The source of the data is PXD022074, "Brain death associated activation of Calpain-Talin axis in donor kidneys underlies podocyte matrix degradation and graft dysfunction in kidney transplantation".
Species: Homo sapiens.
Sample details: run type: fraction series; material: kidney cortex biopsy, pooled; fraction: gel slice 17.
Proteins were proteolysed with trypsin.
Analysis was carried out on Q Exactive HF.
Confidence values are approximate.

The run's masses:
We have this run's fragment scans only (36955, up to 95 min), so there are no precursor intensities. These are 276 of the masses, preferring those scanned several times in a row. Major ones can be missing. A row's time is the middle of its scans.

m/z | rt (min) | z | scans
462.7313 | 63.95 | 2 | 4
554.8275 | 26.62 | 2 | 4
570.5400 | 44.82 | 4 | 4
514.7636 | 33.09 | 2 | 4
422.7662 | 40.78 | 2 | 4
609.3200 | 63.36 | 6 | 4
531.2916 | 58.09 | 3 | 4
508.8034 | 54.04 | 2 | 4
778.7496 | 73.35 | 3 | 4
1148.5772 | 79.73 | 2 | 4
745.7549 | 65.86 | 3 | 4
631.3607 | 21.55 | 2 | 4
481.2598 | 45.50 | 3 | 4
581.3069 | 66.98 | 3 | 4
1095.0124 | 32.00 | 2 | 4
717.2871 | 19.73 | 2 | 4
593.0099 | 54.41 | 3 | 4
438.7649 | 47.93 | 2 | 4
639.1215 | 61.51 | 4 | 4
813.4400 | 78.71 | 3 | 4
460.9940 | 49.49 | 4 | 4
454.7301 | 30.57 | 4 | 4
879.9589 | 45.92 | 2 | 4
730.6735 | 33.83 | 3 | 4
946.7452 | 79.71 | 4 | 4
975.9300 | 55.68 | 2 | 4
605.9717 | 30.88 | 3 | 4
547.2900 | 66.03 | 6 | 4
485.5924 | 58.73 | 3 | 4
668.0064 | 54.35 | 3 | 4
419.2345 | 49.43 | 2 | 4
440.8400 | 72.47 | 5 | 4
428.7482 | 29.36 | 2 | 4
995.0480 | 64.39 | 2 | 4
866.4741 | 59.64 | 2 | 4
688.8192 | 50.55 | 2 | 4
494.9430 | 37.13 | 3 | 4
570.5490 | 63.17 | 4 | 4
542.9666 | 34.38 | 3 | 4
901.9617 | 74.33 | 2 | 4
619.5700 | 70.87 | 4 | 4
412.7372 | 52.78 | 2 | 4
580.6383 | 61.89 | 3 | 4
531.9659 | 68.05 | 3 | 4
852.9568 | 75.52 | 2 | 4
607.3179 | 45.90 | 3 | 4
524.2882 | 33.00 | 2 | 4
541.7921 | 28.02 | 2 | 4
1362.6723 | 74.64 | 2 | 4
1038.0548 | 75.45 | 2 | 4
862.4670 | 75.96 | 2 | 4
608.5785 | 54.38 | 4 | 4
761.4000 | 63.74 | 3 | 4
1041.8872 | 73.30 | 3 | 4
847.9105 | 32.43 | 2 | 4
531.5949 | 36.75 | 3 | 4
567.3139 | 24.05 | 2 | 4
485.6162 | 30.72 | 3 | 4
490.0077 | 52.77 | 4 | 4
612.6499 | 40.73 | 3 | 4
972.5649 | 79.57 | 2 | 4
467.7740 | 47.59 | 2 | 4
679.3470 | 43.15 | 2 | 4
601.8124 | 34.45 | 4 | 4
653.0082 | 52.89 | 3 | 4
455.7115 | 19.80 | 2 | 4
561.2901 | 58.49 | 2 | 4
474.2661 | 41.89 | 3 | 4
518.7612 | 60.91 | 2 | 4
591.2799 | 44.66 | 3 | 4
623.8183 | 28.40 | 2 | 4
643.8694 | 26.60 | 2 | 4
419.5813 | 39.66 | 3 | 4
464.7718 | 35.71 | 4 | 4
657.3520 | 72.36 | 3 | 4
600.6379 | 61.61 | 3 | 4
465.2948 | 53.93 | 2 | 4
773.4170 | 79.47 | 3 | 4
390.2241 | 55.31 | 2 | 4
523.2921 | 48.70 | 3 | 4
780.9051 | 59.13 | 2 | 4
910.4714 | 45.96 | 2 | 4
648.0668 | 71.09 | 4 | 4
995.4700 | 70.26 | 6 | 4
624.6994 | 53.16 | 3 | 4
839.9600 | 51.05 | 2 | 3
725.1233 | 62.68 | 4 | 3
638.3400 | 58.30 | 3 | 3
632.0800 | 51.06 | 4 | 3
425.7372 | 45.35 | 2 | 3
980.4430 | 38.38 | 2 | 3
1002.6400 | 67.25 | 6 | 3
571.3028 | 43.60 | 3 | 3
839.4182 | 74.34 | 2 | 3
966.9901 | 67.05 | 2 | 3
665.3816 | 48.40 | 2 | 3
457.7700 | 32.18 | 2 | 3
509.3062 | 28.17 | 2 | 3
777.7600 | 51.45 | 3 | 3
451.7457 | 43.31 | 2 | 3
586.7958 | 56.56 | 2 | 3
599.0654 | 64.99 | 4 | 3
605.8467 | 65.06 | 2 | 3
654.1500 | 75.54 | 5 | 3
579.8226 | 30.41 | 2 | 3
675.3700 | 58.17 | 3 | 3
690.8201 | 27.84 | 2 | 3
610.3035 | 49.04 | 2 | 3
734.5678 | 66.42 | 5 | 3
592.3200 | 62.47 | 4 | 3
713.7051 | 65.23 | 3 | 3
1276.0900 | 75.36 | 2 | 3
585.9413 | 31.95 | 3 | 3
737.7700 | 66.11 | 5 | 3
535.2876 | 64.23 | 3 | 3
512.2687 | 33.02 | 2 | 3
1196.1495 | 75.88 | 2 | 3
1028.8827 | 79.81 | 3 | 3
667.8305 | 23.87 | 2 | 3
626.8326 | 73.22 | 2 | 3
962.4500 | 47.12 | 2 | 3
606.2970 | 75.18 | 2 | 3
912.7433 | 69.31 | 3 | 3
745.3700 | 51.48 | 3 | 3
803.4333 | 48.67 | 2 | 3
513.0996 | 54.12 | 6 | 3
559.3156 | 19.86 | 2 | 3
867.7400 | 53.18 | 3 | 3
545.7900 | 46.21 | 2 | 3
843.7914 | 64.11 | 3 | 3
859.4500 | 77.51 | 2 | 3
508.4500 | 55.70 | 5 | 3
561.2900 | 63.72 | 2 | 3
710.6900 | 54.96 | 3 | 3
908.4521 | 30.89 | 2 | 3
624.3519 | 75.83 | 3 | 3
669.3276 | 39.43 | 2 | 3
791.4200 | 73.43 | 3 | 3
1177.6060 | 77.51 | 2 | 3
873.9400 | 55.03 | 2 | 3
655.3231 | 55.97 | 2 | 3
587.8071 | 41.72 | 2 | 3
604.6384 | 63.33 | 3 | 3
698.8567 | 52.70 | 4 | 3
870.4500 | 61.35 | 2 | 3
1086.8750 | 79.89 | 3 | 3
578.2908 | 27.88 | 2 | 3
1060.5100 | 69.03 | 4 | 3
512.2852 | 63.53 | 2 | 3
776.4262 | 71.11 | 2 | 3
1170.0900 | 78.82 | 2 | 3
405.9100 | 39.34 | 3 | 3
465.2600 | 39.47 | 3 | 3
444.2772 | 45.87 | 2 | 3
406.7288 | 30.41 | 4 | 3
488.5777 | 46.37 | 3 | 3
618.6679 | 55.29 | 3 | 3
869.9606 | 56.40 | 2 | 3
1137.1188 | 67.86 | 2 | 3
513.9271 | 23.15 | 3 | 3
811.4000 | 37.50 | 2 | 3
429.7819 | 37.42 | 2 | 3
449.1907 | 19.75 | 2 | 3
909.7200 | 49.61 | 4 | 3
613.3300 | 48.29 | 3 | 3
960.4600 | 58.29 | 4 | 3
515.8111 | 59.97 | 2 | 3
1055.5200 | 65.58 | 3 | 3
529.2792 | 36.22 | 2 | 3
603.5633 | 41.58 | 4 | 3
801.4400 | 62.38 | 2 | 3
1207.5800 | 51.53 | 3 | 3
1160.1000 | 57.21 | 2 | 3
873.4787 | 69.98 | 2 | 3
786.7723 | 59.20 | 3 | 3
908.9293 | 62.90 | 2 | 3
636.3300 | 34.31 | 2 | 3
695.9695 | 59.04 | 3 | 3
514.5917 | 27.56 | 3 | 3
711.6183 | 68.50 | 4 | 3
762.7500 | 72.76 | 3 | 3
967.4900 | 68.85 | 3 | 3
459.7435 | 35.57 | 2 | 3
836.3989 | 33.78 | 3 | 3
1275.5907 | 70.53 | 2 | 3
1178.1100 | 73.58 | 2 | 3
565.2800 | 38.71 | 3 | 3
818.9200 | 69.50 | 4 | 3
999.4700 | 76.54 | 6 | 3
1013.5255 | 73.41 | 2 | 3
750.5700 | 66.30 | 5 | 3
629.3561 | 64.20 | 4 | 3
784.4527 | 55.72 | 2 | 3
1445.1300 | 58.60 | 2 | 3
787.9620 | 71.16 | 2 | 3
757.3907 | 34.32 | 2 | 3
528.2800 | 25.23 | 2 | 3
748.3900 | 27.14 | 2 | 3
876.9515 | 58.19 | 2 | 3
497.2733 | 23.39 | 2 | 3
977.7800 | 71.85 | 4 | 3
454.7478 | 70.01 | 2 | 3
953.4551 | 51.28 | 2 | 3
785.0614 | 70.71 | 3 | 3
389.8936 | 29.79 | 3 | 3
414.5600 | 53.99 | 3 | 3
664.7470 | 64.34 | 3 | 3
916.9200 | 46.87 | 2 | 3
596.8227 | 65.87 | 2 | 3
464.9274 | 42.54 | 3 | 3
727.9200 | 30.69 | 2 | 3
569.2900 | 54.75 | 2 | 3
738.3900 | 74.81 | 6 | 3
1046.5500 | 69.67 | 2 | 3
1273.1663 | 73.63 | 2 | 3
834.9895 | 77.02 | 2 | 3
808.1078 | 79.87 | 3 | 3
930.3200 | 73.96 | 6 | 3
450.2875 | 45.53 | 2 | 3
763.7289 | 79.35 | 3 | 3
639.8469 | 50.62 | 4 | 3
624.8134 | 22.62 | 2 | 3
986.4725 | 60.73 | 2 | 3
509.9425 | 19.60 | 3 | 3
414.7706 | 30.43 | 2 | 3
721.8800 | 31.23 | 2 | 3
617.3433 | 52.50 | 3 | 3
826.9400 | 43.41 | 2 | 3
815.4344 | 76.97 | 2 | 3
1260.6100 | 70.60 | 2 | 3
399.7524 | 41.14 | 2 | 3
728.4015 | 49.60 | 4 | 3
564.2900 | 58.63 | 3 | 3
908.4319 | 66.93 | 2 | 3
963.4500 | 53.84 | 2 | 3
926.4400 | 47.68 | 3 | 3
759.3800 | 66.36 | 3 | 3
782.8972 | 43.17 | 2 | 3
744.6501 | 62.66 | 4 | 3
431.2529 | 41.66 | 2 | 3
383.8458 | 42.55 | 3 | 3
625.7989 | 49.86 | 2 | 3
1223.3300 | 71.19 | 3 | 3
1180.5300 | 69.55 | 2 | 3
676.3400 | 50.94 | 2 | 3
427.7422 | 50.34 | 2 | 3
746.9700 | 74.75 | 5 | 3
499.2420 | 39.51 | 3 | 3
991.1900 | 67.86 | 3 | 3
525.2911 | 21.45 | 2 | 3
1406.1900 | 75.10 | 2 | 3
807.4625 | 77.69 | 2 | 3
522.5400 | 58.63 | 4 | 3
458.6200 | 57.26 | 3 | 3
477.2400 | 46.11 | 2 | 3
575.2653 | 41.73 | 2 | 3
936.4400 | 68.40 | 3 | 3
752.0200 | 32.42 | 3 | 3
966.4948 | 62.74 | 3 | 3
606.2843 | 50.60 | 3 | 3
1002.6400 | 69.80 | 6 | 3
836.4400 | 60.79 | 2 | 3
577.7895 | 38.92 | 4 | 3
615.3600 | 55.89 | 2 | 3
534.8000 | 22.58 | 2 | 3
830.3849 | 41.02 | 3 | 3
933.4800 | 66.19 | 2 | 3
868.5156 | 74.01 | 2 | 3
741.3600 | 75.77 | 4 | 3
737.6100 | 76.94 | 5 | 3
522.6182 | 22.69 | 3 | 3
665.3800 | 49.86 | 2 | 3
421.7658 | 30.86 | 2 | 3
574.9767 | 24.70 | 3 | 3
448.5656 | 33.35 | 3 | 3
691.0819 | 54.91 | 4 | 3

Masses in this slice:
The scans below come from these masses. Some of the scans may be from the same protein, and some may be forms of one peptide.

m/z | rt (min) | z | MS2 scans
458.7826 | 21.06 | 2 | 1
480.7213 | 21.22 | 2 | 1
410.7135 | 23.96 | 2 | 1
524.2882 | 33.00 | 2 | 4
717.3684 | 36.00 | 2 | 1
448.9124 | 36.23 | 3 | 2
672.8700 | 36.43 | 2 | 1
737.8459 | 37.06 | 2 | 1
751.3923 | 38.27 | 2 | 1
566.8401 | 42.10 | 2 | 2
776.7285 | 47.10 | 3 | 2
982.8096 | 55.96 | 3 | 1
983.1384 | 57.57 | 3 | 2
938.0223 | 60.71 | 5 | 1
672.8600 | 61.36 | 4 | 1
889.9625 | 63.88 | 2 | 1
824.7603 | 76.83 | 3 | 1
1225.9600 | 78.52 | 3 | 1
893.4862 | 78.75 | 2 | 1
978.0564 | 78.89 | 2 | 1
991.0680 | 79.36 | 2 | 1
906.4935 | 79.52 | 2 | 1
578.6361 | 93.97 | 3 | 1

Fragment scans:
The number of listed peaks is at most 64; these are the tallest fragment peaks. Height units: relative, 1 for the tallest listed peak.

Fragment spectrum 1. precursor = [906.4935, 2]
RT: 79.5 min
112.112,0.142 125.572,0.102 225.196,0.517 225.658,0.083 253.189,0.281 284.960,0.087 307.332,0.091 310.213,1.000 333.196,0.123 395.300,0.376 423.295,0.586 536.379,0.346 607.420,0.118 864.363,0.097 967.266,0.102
Fragment assignments: y2 = 333.196 | y7 = 864.363 | b2 = 253.189 | b3 = 310.213 | b4 = 423.295 | b5 = 536.379 | b6 = 607.420 | a1 = 112.112 | a2 = 225.196 | a4 = 395.300
Possible identities: {"[Delta:H(2)C(2)]-ILGILALIDEGETDWK": "40%"}
Protein: Inorganic pyrophosphatase 2, mitochondrial (PPA2, Q9H2U2), if the peptide is right

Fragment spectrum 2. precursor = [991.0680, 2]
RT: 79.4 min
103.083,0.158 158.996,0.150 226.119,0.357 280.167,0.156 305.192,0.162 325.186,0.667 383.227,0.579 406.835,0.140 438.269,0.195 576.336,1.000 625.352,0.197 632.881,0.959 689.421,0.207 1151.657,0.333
Fragment assignments: b2 = 226.119 | b3 = 325.186 | b4 = 438.269 | b10 = 1151.657 | b10^2 = 576.336 | b11^2 = 632.881 | b12^2 = 689.421
Possible identities: {"[Delta:H(2)C(2)]-QAVITKELIEIISGAAALD": "40%"}
Protein: ATP synthase F(1) complex subunit gamma, mitochondrial (ATP5F1C, P36542), if the peptide is right

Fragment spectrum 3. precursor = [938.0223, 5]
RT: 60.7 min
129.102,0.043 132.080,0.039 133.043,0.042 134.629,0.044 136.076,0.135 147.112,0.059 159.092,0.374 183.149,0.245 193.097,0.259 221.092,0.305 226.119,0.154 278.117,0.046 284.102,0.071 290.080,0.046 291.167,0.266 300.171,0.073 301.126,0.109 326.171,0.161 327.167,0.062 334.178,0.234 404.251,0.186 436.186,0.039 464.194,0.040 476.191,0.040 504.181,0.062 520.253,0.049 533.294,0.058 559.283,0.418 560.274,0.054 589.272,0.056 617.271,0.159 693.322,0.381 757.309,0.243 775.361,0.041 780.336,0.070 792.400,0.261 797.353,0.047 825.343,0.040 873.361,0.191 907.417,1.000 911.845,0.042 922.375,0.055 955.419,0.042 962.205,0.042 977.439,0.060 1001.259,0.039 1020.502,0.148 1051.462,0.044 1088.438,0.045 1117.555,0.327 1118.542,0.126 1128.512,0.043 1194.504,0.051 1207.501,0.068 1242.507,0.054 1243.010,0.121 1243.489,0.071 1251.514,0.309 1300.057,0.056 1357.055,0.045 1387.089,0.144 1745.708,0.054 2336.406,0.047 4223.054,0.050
Fragment assignments: y1 = 147.112 | y3 = 291.167 | y4 = 404.251 | y5 = 533.294 | y6 = 693.322 | y7 = 792.400 | y8 = 907.417 | y9 = 1020.502 | y10 = 1117.555 | y10^2 = 559.283 | y20^2 = 1128.512 | b2 = 221.092 | b3 = 334.178 | b4 = 520.253 | b6 = 797.353 | b8 = 955.419 | y1-H2O = 129.102 | y7-NH3 = 775.361 | b5-NH3 = 617.271 | b6-NH3 = 780.336 | a2 = 193.097 | PQ internal = 226.119 | C[Carbamidomethyl]E internal = 290.080 | IW internal = 300.171 | DPI internal = 326.171 | PQT internal = 327.167 | NYGT internal = 436.186 | WNY internal = 464.194 | C(cam) immonium = 133.043 | Y immonium = 136.076 | W immonium = 159.092
Possible identities: {"GYIWNYGTLPQTWEDPHEKDKSTNC[Carbamidomethyl]FGDNDPIDVC[Carbamidomethyl]EIGSK": "90%"}
Protein: Inorganic pyrophosphatase 2, mitochondrial (PPA2, Q9H2U2)

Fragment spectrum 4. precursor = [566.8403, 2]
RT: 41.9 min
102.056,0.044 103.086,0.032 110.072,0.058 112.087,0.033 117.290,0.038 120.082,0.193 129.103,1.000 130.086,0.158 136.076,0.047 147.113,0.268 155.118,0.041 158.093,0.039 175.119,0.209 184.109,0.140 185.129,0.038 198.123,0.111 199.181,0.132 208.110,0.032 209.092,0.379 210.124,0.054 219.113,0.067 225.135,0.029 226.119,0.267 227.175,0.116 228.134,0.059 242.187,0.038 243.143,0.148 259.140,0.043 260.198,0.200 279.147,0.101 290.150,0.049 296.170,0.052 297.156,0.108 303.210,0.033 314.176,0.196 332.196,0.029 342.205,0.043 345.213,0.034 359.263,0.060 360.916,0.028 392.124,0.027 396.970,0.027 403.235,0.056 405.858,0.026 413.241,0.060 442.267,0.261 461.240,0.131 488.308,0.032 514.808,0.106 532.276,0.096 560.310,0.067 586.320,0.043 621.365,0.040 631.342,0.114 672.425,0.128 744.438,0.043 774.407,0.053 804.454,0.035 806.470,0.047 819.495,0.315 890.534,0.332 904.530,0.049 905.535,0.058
Fragment assignments: y1 = 147.113 | y2 = 260.198 | y3 = 359.263 | y4 = 488.308 | y6 = 672.425 | y7 = 819.495 | y8 = 890.534 | b2 = 243.143 | b3 = 314.176 | b7 = 774.407 | y1-H2O = 129.103 | y1-NH3 = 130.086 | y2-H2O = 242.187 | b2-H2O = 225.135 | b2-NH3 = 226.119 | b3-H2O = 296.170 | b3-NH3 = 297.156 | AFA internal = 290.150 | FAL internal = 332.196 | AFAL internal = 403.235 | ALEV internal = 413.241 | FALE internal = 461.240 | E immonium = 102.056 | F immonium = 120.082
Possible identities: {"NKAFALEVIK": "99%"}
Protein: Inorganic pyrophosphatase 2, mitochondrial (PPA2, Q9H2U2)

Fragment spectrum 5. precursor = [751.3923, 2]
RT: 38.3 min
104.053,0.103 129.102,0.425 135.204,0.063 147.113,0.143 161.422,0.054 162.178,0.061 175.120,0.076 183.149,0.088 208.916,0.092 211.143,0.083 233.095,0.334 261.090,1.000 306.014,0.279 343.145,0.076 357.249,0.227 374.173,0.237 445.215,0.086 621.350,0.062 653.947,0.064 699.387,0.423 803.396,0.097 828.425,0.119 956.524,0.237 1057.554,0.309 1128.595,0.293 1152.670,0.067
Fragment assignments: y1 = 147.113 | y3 = 357.249 | y6 = 699.387 | y7 = 828.425 | y8 = 956.524 | y10 = 1128.595 | y11^2 = 621.350 | b2 = 261.090 | b3 = 374.173 | b4 = 445.215 | b7 = 803.396 | y1-H2O = 129.102 | a2 = 233.095 | PI-CO internal = 183.149 | PI internal = 211.143 | PMN internal = 343.145 | M immonium = 104.053
Possible identities: {"MEIATKEPMNPIK": "99%"}
Protein: Inorganic pyrophosphatase 2, mitochondrial (PPA2, Q9H2U2)

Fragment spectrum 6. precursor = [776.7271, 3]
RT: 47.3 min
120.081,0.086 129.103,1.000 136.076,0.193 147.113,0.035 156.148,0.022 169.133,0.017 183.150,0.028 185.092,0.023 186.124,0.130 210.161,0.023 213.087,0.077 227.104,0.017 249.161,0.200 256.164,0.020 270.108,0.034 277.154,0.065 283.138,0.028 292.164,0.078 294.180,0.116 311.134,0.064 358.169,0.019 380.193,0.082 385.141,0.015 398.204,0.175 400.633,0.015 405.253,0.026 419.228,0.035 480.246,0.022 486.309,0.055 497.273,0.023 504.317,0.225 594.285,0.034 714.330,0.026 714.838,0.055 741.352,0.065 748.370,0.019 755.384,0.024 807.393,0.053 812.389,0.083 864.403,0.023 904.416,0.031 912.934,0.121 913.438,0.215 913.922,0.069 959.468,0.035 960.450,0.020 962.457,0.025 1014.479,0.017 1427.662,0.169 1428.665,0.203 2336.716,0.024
Fragment assignments: y1 = 147.113 | y2 = 294.180 | y4 = 480.246 | y5 = 594.285 | y6 = 741.352 | y7 = 812.389 | y8 = 959.468 | y12 = 1427.662 | y12^2 = 714.330 | y15^2 = 864.403 | y16^2 = 912.934 | y17^2 = 962.457 | b2 = 277.154 | b3 = 405.253 | b4 = 504.317 | y1-H2O = 129.103 | y16-NH3^2 = 904.416 | b4-H2O = 486.309 | a2 = 249.161 | PDG internal = 270.108 | PDGK internal = 398.204 | F immonium = 120.081 | Y immonium = 136.076 | y16^2 M+1 = 913.438 | y12 M+1 = 1428.665
Possible identities: {"LYKVPDGKPENQFAFNGEFK": "99%"}
Protein: Inorganic pyrophosphatase 2, mitochondrial (PPA2, Q9H2U2)

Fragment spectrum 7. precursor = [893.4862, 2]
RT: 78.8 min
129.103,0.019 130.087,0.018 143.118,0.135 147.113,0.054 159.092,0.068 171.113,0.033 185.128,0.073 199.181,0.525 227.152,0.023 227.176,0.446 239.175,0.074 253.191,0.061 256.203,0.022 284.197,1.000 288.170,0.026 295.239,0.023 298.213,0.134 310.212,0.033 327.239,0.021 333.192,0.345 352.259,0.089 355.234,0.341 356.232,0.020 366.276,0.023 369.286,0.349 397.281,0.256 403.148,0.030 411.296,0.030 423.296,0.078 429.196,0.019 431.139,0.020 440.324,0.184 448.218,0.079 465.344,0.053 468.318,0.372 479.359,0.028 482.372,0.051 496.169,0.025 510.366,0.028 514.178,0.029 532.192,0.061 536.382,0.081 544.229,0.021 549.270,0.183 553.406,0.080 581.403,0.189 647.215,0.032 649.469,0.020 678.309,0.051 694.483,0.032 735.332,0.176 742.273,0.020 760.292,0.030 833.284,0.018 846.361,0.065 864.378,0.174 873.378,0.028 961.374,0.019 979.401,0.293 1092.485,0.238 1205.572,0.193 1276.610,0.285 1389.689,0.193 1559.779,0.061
Fragment assignments: y1 = 147.113 | y2 = 333.192 | y3 = 448.218 | y4 = 549.270 | y5 = 678.309 | y6 = 735.332 | y7 = 864.378 | y8 = 979.401 | y9 = 1092.485 | y10 = 1205.572 | y11 = 1276.610 | y12 = 1389.689 | b2 = 227.176 | b3 = 284.197 | b4 = 397.281 | b5 = 510.366 | b6 = 581.403 | b7 = 694.483 | y1-H2O = 129.103 | y1-NH3 = 130.087 | y7-H2O = 846.361 | a2 = 199.181 | a3 = 256.203 | a4 = 369.286 | a5 = 482.372 | a6 = 553.406 | LG-CO internal = 143.118 | LG internal = 171.113 | LA internal = 185.128 | ILA internal = 298.213 | GILA internal = 355.234 | GETD internal = 403.148 | ILAL internal = 411.296 | DEGE internal = 431.139 | W immonium = 159.092
Possible identities: {"ILGILALIDEGETDWK": "99%"}
Protein: Inorganic pyrophosphatase 2, mitochondrial (PPA2, Q9H2U2)

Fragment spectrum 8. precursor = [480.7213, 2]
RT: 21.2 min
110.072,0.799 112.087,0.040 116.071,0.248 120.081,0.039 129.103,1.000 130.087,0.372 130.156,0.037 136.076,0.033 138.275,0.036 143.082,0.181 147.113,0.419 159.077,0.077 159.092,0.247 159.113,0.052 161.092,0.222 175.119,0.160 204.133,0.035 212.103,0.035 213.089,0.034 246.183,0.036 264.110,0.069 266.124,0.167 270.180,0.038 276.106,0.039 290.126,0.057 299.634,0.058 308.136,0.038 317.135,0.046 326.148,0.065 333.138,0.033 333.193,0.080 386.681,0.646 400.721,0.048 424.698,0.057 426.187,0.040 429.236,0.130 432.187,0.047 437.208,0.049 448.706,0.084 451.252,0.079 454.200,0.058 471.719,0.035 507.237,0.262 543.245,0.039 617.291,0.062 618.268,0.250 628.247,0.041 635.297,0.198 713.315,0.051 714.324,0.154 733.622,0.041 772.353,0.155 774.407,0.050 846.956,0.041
Fragment assignments: y1 = 147.113 | y2 = 333.193 | y3 = 507.237 | y4 = 635.297 | y5 = 772.353 | y5^2 = 386.681 | y6^2 = 437.208 | b3 = 326.148 | b4 = 454.200 | b5 = 628.247 | y1-H2O = 129.103 | y1-NH3 = 130.087 | y4-NH3 = 618.268 | b3-H2O = 308.136 | a2 = 161.092 | parent-H2O^2 = 471.719 | HQ internal = 266.124 | H immonium = 110.072 | W immonium = 159.092
Possible identities: {"STHQC[Propionamide]WK": "90%"}
Protein: Inorganic pyrophosphatase 2, mitochondrial (PPA2, Q9H2U2)

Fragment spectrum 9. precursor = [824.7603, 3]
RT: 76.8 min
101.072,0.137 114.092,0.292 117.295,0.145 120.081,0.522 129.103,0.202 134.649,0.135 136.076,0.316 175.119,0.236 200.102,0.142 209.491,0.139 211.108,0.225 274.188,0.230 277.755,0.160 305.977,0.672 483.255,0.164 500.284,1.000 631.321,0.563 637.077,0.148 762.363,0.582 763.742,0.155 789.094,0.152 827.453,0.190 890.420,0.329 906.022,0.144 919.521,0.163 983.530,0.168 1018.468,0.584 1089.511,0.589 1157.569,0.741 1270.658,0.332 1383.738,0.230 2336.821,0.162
Fragment assignments: y1 = 175.119 | y2 = 274.188 | y4 = 500.284 | y5 = 631.321 | y6 = 762.363 | y7 = 890.420 | y8 = 1018.468 | y9 = 1089.511 | b10 = 1157.569 | b11 = 1270.658 | b12 = 1383.738 | y4-NH3 = 483.255 | b2-H2O = 211.108 | a1 = 114.092 | AQ internal = 200.102 | Q immonium = 101.072
Possible identities: {"[Acetyl]-VSNTLESRLDLIAQQMMPEVR": "80%"}
Protein: V-type proton ATPase subunit E 1 (ATP6V1E1, P36543), if the peptide is right

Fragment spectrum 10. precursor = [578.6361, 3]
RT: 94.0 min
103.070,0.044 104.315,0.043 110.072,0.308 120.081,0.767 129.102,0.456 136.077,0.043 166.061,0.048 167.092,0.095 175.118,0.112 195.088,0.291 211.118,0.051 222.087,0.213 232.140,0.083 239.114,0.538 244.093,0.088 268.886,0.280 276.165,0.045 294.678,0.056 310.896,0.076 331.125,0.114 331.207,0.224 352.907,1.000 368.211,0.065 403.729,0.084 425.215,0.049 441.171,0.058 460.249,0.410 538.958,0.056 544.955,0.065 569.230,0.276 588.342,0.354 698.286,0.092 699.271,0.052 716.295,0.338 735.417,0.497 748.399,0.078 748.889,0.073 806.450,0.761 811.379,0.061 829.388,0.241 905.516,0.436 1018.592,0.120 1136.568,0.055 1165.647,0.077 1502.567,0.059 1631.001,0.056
Fragment assignments: y1 = 175.118 | y2 = 232.140 | y3 = 331.207 | y4 = 460.249 | y5 = 588.342 | y5^2 = 294.678 | y6 = 735.417 | y6^2 = 368.211 | y7 = 806.450 | y7^2 = 403.729 | y8 = 905.516 | y9 = 1018.592 | y13^2 = 748.399 | y14^3 = 544.955 | b2 = 239.114 | b4 = 441.171 | b5 = 569.230 | b6 = 716.295 | b7 = 829.388 | b6-H2O = 698.286 | b6-NH3 = 699.271 | b7-H2O = 811.379 | a2 = 211.118 | DQ internal = 244.093 | SDQ internal = 331.125 | H immonium = 110.072 | F immonium = 120.081
Possible identities: {"THSDQFLVAFKEVGR": "99%"}
Protein: ATP synthase F(1) complex subunit gamma, mitochondrial (ATP5F1C, P36542)

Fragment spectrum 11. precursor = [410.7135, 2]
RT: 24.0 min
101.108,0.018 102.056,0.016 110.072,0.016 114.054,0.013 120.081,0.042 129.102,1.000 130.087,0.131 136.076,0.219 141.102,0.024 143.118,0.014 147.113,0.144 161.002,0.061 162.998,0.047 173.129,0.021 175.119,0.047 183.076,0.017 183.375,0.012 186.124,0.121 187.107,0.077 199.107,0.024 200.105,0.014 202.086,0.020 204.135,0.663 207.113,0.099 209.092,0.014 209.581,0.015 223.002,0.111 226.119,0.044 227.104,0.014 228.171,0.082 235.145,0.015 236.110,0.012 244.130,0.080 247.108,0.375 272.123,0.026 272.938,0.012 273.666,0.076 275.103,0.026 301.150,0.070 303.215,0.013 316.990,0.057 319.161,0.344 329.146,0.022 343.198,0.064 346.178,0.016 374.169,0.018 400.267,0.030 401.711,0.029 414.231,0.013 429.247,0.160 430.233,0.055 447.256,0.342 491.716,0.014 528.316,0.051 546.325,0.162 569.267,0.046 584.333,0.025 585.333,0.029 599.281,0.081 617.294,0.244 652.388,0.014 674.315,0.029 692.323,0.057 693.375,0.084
Fragment assignments: y1 = 147.113 | y2 = 204.135 | y3 = 319.161 | y4 = 447.256 | y5 = 546.325 | y5^2 = 273.666 | b2 = 275.103 | b3 = 374.169 | b5 = 617.294 | b6 = 674.315 | y1-H2O = 129.102 | y1-NH3 = 130.087 | y2-H2O = 186.124 | y2-NH3 = 187.107 | y3-H2O = 301.150 | y4-H2O = 429.247 | y4-NH3 = 430.233 | y5-H2O = 528.316 | b5-H2O = 599.281 | b6-NH3^2 = 329.146 | a2 = 247.108 | a3 = 346.178 | parent-H2O^2 = 401.711 | VK internal = 228.171 | KD internal = 244.130 | VKD internal = 343.198 | K immonium = 101.108 | Y immonium = 136.076
Possible identities: {"[Gln->pyro-Glu]-QYVKDGK": "99%"}
Protein: Inorganic pyrophosphatase 2, mitochondrial (PPA2, Q9H2U2)

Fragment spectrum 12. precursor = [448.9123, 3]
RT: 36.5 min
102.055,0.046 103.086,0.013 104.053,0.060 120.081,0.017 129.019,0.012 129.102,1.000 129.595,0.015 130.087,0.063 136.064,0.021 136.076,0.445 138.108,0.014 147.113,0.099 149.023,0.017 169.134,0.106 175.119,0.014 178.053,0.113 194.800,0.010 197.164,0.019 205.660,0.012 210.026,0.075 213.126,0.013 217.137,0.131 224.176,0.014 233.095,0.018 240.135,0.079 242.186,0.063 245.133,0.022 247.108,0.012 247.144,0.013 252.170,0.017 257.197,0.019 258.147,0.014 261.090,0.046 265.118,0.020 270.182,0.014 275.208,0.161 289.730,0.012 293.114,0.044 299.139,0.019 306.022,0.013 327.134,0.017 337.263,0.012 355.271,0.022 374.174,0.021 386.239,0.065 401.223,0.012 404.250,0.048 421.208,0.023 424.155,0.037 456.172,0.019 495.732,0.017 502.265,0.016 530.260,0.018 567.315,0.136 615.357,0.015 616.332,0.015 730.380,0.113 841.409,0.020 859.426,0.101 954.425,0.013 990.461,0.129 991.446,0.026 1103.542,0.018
Fragment assignments: y1 = 147.113 | y2 = 275.208 | y2^2 = 138.108 | y3 = 404.250 | y4 = 567.315 | y5 = 730.380 | y6 = 859.426 | y7 = 990.461 | y7^2 = 495.732 | y8 = 1103.542 | y9^2 = 616.332 | b2 = 242.186 | b3 = 355.271 | b5 = 615.357 | y1-H2O = 129.102 | y1-NH3 = 130.087 | y2-H2O = 257.197 | y2-NH3^2 = 129.595 | y3-H2O = 386.239 | y6-H2O = 841.409 | y6-H2O^2 = 421.208 | b2-H2O = 224.176 | b3-H2O = 337.263 | b3-H2O^2 = 169.134 | IM-CO internal = 217.137 | ME-CO internal = 233.095 | EK-H2O internal = 240.135 | IM internal = 245.133 | EK internal = 258.147 | ME internal = 261.090 | EY-CO internal = 265.118 | EY internal = 293.114 | YY-CO internal = 299.139 | YY internal = 327.134 | IME internal = 374.174 | MEY internal = 424.155 | E immonium = 102.055 | M immonium = 104.053 | Y immonium = 136.076
Possible identities: {"LKIMEYYEKK": "99%"}
Protein: V-type proton ATPase subunit E 1 (ATP6V1E1, P36543) (or a close relative)

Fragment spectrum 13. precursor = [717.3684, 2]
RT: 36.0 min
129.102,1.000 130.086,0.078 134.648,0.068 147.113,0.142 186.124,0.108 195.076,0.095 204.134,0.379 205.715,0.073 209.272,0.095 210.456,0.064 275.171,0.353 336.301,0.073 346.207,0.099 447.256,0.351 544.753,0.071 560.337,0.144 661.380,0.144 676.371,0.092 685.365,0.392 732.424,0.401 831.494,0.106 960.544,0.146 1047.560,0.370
Fragment assignments: y1 = 147.113 | y2 = 204.134 | y3 = 275.171 | y4 = 346.207 | y5 = 447.256 | y6 = 560.337 | y7 = 661.380 | y8 = 732.424 | y9 = 831.494 | y10 = 960.544 | y11 = 1047.560 | y1-H2O = 129.102 | y1-NH3 = 130.086 | y2-H2O = 186.124 | b2-CH4SO = 195.076 | parent-CH4SO^2 = 685.365
Possible identities: {"[Gln->pyro-Glu]-QM[Oxidation]KSEVATLTAAGK": "99%"}
Protein: ATP synthase F(1) complex subunit gamma, mitochondrial (ATP5F1C, P36542)

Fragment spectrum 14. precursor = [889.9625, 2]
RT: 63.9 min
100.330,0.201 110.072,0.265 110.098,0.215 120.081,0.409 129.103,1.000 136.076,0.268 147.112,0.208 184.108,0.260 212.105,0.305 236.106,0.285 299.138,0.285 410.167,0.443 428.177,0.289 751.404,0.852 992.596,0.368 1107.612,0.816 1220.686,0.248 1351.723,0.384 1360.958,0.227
Fragment assignments: y6 = 751.404 | y8 = 992.596 | y9 = 1107.612 | y10 = 1220.686 | y11 = 1351.723 | b2 = 212.105 | b3 = 299.138 | b4 = 428.177 | b4-H2O = 410.167 | a2 = 184.108 | F immonium = 120.081
Possible identities: {"[Delta:H(2)C(2)]-NASEMIDKLTLTFNR": "85%"}
Protein: ATP synthase F(1) complex subunit gamma, mitochondrial (ATP5F1C, P36542)

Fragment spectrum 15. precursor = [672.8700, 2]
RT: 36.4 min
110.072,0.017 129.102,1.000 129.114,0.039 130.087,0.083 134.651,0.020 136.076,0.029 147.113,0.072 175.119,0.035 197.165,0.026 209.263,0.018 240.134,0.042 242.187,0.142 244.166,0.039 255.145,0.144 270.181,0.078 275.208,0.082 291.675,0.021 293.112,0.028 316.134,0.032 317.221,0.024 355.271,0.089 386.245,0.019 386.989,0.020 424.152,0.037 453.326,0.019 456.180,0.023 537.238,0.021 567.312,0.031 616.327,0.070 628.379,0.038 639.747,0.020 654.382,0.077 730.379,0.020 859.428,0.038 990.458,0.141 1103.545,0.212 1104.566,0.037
Same neutral mass as scan 12, at another charge and at about the same time. The peaks in common include that scan's y1, y2, y4, y5, y6, y7, y8 and y9^2.
Fragment assignments: y1 = 147.113 | y2 = 275.208 | y4 = 567.312 | y5 = 730.379 | y6 = 859.428 | y7 = 990.458 | y8 = 1103.545 | y9^2 = 616.327 | b2 = 242.187 | b3 = 355.271 | y1-H2O = 129.102 | y1-NH3 = 130.087 | y3-H2O = 386.245 | MEY internal = 424.152 | EYY internal = 456.180 | IMEY internal = 537.238 | Y immonium = 136.076
Possible identities: {"LKIMEYYEKK": "90%"}
Protein: V-type proton ATPase subunit E 1 (ATP6V1E1, P36543) (or a close relative)

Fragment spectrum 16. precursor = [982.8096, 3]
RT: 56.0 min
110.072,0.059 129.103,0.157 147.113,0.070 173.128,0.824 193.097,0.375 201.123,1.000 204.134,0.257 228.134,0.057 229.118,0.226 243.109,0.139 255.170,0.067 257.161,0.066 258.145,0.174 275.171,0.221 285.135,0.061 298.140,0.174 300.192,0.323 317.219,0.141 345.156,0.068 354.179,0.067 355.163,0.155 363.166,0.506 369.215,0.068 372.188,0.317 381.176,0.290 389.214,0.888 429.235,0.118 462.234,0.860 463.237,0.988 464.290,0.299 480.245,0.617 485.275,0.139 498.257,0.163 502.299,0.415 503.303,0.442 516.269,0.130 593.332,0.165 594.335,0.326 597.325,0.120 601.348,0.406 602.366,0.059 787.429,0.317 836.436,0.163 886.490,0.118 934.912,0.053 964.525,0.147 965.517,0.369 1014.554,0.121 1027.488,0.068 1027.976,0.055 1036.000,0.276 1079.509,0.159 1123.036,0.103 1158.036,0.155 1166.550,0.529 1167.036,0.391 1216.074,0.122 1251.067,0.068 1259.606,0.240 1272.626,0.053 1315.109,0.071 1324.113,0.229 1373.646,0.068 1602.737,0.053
Fragment assignments: y1 = 147.113 | y2 = 204.134 | y3 = 317.219 | y4 = 464.290 | y5 = 601.348 | y6 = 787.429 | y7 = 886.490 | y8 = 1014.554 | y10 = 1272.626 | y13 = 1602.737 | y17^2 = 1036.000 | y18^2 = 1079.509 | y19^2 = 1123.036 | y20^2 = 1166.550 | y21^2 = 1216.074 | y22^2 = 1259.606 | y23^2 = 1324.113 | y24^2 = 1373.646 | b2 = 201.123 | b3 = 300.192 | b4 = 429.235 | b5 = 516.269 | y1-H2O = 129.103 | y17-NH3^2 = 1027.488 | y20-NH3^2 = 1158.036 | y22-NH3^2 = 1251.067 | y23-H2O^2 = 1315.109 | b5-H2O = 498.257 | b6-H2O = 597.325 | a2 = 173.128 | QV internal = 228.134 | VE internal = 229.118 | KE internal = 258.145 | HF internal = 285.135 | NKE-H2O internal = 354.179 | NKE internal = 372.188 | H immonium = 110.072
Possible identities: {"SLVESVSSSPNKESNEEEQVWHFLGK": "99%"}
Protein: Inorganic pyrophosphatase 2, mitochondrial (PPA2, Q9H2U2)

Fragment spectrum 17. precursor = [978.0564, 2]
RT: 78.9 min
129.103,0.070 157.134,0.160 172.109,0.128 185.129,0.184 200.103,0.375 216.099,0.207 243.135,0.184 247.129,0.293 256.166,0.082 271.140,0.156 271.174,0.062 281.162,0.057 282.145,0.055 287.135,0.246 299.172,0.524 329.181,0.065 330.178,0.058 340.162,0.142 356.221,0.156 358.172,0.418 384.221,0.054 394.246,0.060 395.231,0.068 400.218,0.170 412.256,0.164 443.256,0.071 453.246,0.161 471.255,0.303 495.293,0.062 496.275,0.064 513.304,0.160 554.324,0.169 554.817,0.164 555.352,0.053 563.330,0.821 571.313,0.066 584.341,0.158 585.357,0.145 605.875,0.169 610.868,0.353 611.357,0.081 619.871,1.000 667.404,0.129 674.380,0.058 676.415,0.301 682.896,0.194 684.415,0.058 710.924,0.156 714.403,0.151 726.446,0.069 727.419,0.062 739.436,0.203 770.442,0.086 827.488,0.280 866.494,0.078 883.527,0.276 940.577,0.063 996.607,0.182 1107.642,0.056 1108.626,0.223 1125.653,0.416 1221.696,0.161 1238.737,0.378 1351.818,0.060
Fragment assignments: y2 = 247.129 | b2 = 200.103 | b3 = 299.172 | b4 = 412.256 | b5 = 513.304 | b7 = 770.442 | b8 = 883.527 | b9 = 996.607 | b10 = 1125.653 | b10^2 = 563.330 | b11 = 1238.737 | b11^2 = 619.871 | b12 = 1351.818 | b12^2 = 676.415 | b3-H2O = 281.162 | b3-NH3 = 282.145 | b4-H2O = 394.246 | b4-NH3 = 395.231 | b5-H2O = 495.293 | b5-NH3 = 496.275 | b8-NH3 = 866.494 | b10-H2O = 1107.642 | b10-NH3 = 1108.626 | b10-H2O^2 = 554.324 | b10-NH3^2 = 554.817 | b11-H2O^2 = 610.868 | b11-NH3^2 = 611.357 | b12-H2O^2 = 667.404 | b13-H2O^2 = 710.924 | b14-H2O^2 = 739.436 | a2 = 172.109 | a3 = 271.174 | AL-CO internal = 157.134 | AL internal = 185.129 | SGA internal = 216.099 | EL internal = 243.135 | AAL internal = 256.166 | GAAA internal = 271.140 | SGAA internal = 287.135 | ISGA internal = 329.181 | ELI internal = 356.221
Possible identities: {"QAVITKELIEIISGAAALD": "99%"}
Protein: ATP synthase F(1) complex subunit gamma, mitochondrial (ATP5F1C, P36542)

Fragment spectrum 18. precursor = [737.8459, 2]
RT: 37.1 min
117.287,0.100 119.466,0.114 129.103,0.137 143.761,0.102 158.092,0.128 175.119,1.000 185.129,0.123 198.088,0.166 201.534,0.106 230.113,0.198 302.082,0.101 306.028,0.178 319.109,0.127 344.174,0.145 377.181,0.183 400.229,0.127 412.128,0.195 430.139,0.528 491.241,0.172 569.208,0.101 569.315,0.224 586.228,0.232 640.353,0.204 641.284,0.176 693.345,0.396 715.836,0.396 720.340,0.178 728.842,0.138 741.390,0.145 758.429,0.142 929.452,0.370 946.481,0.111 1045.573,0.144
Fragment assignments: y1 = 175.119 | y7 = 758.429 | y9 = 946.481 | b3 = 302.082 | b4 = 430.139 | b6 = 586.228 | y1-NH3 = 158.092 | y5-NH3 = 569.315 | y6-NH3 = 640.353 | b4-H2O = 412.128 | b6-NH3 = 569.208 | parent-H2O^2 = 728.842
Possible identities: {"C[Pyro-carbamidomethyl]ASQVGMTAPGTRR": "40%"}
Protein: Calponin-2 (CNN2, Q99439), if the peptide is right

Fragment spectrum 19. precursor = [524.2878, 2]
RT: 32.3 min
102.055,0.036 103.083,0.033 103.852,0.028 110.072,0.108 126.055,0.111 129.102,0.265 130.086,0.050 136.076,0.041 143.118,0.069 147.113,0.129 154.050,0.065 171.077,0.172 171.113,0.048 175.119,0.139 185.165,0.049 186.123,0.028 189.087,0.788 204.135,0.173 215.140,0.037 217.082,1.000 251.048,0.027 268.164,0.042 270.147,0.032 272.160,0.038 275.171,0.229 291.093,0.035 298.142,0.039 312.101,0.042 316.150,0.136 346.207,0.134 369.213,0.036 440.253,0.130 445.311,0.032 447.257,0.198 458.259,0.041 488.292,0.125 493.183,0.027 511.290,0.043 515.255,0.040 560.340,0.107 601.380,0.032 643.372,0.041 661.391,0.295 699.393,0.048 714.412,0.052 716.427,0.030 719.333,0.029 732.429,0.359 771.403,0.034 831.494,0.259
Relative to scan 13, the neutral mass is about 386.16 Da lighter. The peaks in common include scan 13's y2, y3, y4, y5, y6, y7, y8 and y9.
Fragment assignments: y1 = 147.113 | y2 = 204.135 | y3 = 275.171 | y4 = 346.207 | y5 = 447.257 | y6 = 560.340 | y7 = 661.391 | y8 = 732.429 | y9 = 831.494 | b2 = 217.082 | b3 = 316.150 | y1-H2O = 129.102 | y1-NH3 = 130.086 | y2-H2O = 186.123 | y6-NH3^2 = 272.160 | y7-H2O = 643.372 | y8-H2O = 714.412 | b3-H2O = 298.142 | a2 = 189.087 | VA-CO internal = 143.118 | VA internal = 171.113 | TL internal = 215.140 | E immonium = 102.055
Possible identities: {"SEVATLTAAGK": "99%"}
Protein: ATP synthase F(1) complex subunit gamma, mitochondrial (ATP5F1C, P36542)

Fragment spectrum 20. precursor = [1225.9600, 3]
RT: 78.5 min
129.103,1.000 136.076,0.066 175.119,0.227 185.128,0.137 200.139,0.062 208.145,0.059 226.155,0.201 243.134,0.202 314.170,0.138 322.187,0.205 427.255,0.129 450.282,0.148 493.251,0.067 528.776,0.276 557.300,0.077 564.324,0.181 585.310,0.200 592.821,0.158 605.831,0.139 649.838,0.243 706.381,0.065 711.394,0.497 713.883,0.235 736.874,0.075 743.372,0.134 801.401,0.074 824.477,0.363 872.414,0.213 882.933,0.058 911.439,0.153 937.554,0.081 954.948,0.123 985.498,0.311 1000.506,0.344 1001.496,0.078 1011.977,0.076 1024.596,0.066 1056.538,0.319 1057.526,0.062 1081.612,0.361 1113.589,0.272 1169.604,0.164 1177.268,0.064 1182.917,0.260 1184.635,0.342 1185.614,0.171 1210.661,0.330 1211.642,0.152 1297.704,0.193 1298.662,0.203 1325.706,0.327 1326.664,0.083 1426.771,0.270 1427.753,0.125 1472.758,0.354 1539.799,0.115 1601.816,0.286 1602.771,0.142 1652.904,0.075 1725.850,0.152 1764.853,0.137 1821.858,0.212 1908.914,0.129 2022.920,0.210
Fragment assignments: y1 = 175.119 | y2 = 322.187 | y3 = 450.282 | y4 = 564.324 | y5 = 711.394 | y6 = 824.477 | y7 = 937.554 | y8 = 1024.596 | y9 = 1081.612 | y10 = 1210.661 | y10^2 = 605.831 | y11 = 1325.706 | y12 = 1472.758 | y12^2 = 736.874 | y13 = 1601.816 | y13^2 = 801.401 | y14 = 1764.853 | y14^2 = 882.933 | y15 = 1821.858 | y15^2 = 911.439 | y16 = 1908.914 | y16^2 = 954.948 | y17 = 2022.920 | y17^2 = 1011.977 | b2 = 226.155 | b7 = 743.372 | b10 = 1000.506 | b11 = 1113.589 | b11^2 = 557.300 | b12 = 1184.635 | b12^2 = 592.821 | b13 = 1297.704 | b14 = 1426.771 | b14^2 = 713.883 | b16 = 1652.904 | b2-H2O = 208.145 | IA internal = 185.128 | LE internal = 243.134 | ALE internal = 314.170 | IALE internal = 427.255 | Y immonium = 136.076
Possible identities: {"KPPTFGDASVIALELLNSGYEFDEGSIIFNKFR as its M+1 isotope": "75%", "KPPTFGDASVIALELLN[Deamidated]SGYEFDEGSIIFNKFR": "20%"}
The extra dalton could be deamidation or an isotope peak.
Protein: ATP synthase F(1) complex subunit gamma, mitochondrial (ATP5F1C, P36542)

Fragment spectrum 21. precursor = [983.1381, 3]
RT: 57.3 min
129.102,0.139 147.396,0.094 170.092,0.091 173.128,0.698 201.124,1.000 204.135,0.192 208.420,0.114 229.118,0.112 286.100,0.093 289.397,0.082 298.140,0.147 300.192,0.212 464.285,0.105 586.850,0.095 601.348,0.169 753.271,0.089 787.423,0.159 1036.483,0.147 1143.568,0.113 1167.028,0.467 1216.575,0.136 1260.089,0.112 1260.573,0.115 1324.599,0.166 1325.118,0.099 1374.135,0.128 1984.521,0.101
Fragment assignments: y2 = 204.135 | y4 = 464.285 | y5 = 601.348 | y6 = 787.423 | y17^2 = 1036.483 | y20^2 = 1167.028 | y21^2 = 1216.575 | y22^2 = 1260.089 | y23^2 = 1324.599 | y24^2 = 1374.135 | b2 = 201.124 | b3 = 300.192 | y1-H2O = 129.102 | a2 = 173.128 | VE internal = 229.118
Possible identities: {"SLVESVSSSPN[Deamidated]KESNEEEQVWHFLGK": "40%", "SLVESVSSSPNKESN[Deamidated]EEEQVWHFLGK": "35%", "SLVESVSSSPNKESNEEEQ[Deamidated]VWHFLGK": "10%"}
The doubt is over which residue is modified.
Protein: Inorganic pyrophosphatase 2, mitochondrial (PPA2, Q9H2U2)

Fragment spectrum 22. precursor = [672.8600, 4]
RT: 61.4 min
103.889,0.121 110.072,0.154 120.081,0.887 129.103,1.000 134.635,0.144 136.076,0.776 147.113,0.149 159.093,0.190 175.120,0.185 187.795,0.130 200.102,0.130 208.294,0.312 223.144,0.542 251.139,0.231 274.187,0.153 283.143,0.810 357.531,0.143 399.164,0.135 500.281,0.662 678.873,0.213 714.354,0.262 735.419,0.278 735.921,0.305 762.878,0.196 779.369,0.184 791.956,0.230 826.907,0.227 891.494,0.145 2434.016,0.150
Fragment assignments: y1 = 175.120 | y2 = 274.187 | y4 = 500.281 | b12^2 = 678.873 | b13^2 = 735.419 | b14^2 = 791.956 | b16^2 = 891.494 | y6-CH4SO = 714.354 | b13^2 M+1 = 735.921
Possible identities: {"IKVSNTLESRLDLIAQQM[Oxidation]MPEVR as its M+1 isotope": "50%", "IKVSNTLESRLDLIAQQMM[Oxidation]PEVR as its M+1 isotope": "30%"}
The doubt is over which residue is modified.
Protein: V-type proton ATPase subunit E 1 (ATP6V1E1, P36543)

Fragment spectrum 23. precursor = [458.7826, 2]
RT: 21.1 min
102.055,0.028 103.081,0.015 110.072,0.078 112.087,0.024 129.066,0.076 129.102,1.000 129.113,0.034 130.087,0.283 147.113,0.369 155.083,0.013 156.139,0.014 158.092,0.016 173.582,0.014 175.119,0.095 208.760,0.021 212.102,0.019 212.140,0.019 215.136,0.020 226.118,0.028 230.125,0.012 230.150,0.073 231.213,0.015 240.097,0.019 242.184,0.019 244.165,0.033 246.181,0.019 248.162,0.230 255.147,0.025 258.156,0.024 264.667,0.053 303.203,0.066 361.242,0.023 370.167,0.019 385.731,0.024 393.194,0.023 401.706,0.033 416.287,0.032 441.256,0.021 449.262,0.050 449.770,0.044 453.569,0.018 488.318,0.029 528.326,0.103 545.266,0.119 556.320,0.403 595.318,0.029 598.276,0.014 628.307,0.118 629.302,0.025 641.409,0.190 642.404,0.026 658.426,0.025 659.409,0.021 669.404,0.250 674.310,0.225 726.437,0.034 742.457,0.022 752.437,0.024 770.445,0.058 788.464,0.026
Fragment assignments: y1 = 147.113 | y2 = 248.162 | y3 = 361.242 | y6 = 659.409 | b2 = 258.156 | b5 = 556.320 | b6 = 669.404 | b7 = 770.445 | b7^2 = 385.731 | y1-H2O = 129.102 | y1-NH3 = 130.087 | y2-H2O = 230.150 | b7-H2O = 752.437 | a5 = 528.326 | a6 = 641.409 | a7 = 742.457 | R-NH3 immonium = 112.087 | R immonium = 129.113
Possible identities: {"TRQAVITK": "95%"}
Protein: ATP synthase F(1) complex subunit gamma, mitochondrial (ATP5F1C, P36542)

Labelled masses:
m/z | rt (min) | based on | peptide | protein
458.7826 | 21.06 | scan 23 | TRQAVITK | ATP5F1C
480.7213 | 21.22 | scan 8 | STHQC[Propionamide]WK | PPA2
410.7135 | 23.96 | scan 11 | [Gln->pyro-Glu]-QYVKDGK | PPA2
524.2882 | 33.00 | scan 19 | SEVATLTAAGK | ATP5F1C
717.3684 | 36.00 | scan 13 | [Gln->pyro-Glu]-QM[Oxidation]KSEVATLTAAGK | ATP5F1C
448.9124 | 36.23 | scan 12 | LKIMEYYEKK | ATP6V1E1 (or a close relative)
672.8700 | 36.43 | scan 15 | LKIMEYYEKK | ATP6V1E1 (or a close relative)
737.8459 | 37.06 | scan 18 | C[Pyro-carbamidomethyl]ASQVGMTAPGTRR (only a guess) | CNN2, if the peptide is right
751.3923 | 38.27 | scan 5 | MEIATKEPMNPIK | PPA2
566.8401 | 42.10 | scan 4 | NKAFALEVIK | PPA2
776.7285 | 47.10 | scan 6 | LYKVPDGKPENQFAFNGEFK | PPA2
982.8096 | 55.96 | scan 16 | SLVESVSSSPNKESNEEEQVWHFLGK | PPA2
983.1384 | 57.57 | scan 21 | SLVESVSSSPN[Deamidated]KESNEEEQVWHFLGK (site uncertain) | PPA2
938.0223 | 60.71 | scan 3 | GYIWNYGTLPQTWEDPHEKDKSTNC[Carbamidomethyl]FGDNDPIDVC[Carbamidomethyl]EIGSK | PPA2
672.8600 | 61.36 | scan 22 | IKVSNTLESRLDLIAQQM[Oxidation]MPEVR as its M+1 isotope (site uncertain) | ATP6V1E1
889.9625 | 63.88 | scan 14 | [Delta:H(2)C(2)]-NASEMIDKLTLTFNR | ATP5F1C
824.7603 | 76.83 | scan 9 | [Acetyl]-VSNTLESRLDLIAQQMMPEVR (uncertain) | ATP6V1E1, if the peptide is right
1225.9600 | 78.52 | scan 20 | KPPTFGDASVIALELLNSGYEFDEGSIIFNKFR as its M+1 isotope (uncertain) | ATP5F1C
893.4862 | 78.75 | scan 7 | ILGILALIDEGETDWK | PPA2
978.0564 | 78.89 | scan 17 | QAVITKELIEIISGAAALD | ATP5F1C
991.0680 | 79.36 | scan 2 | [Delta:H(2)C(2)]-QAVITKELIEIISGAAALD (only a guess) | ATP5F1C, if the peptide is right
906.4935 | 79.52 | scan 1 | [Delta:H(2)C(2)]-ILGILALIDEGETDWK (only a guess) | PPA2, if the peptide is right
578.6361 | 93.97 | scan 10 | THSDQFLVAFKEVGR | ATP5F1C

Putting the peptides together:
- Scans 3, 4, 5, 6, 7, 8, 11, 16 and 21: 8 peptides of Inorganic pyrophosphatase 2, mitochondrial (PPA2, Q9H2U2). These scans cover residues 106-125, 137-176, 188-203, 240-276 and 309-334 of its 334 residues. Scan 1 may belong here too.
- Scans 10, 13, 14, 17, 19, 20 and 23: 7 peptides of ATP synthase F(1) complex subunit gamma, mitochondrial (ATP5F1C, P36542). These scans cover residues 113-126, 144-191 and 263-298 of its 298 residues. Scan 2 may belong here too.
- Scans 12, 15 and 22: 2 peptides of V-type proton ATPase subunit E 1 (ATP6V1E1, P36543). These scans cover residues 51-60 and 190-212 of its 226 residues. 1 of the peptides could also come from a close relative. Scan 9 may belong here too.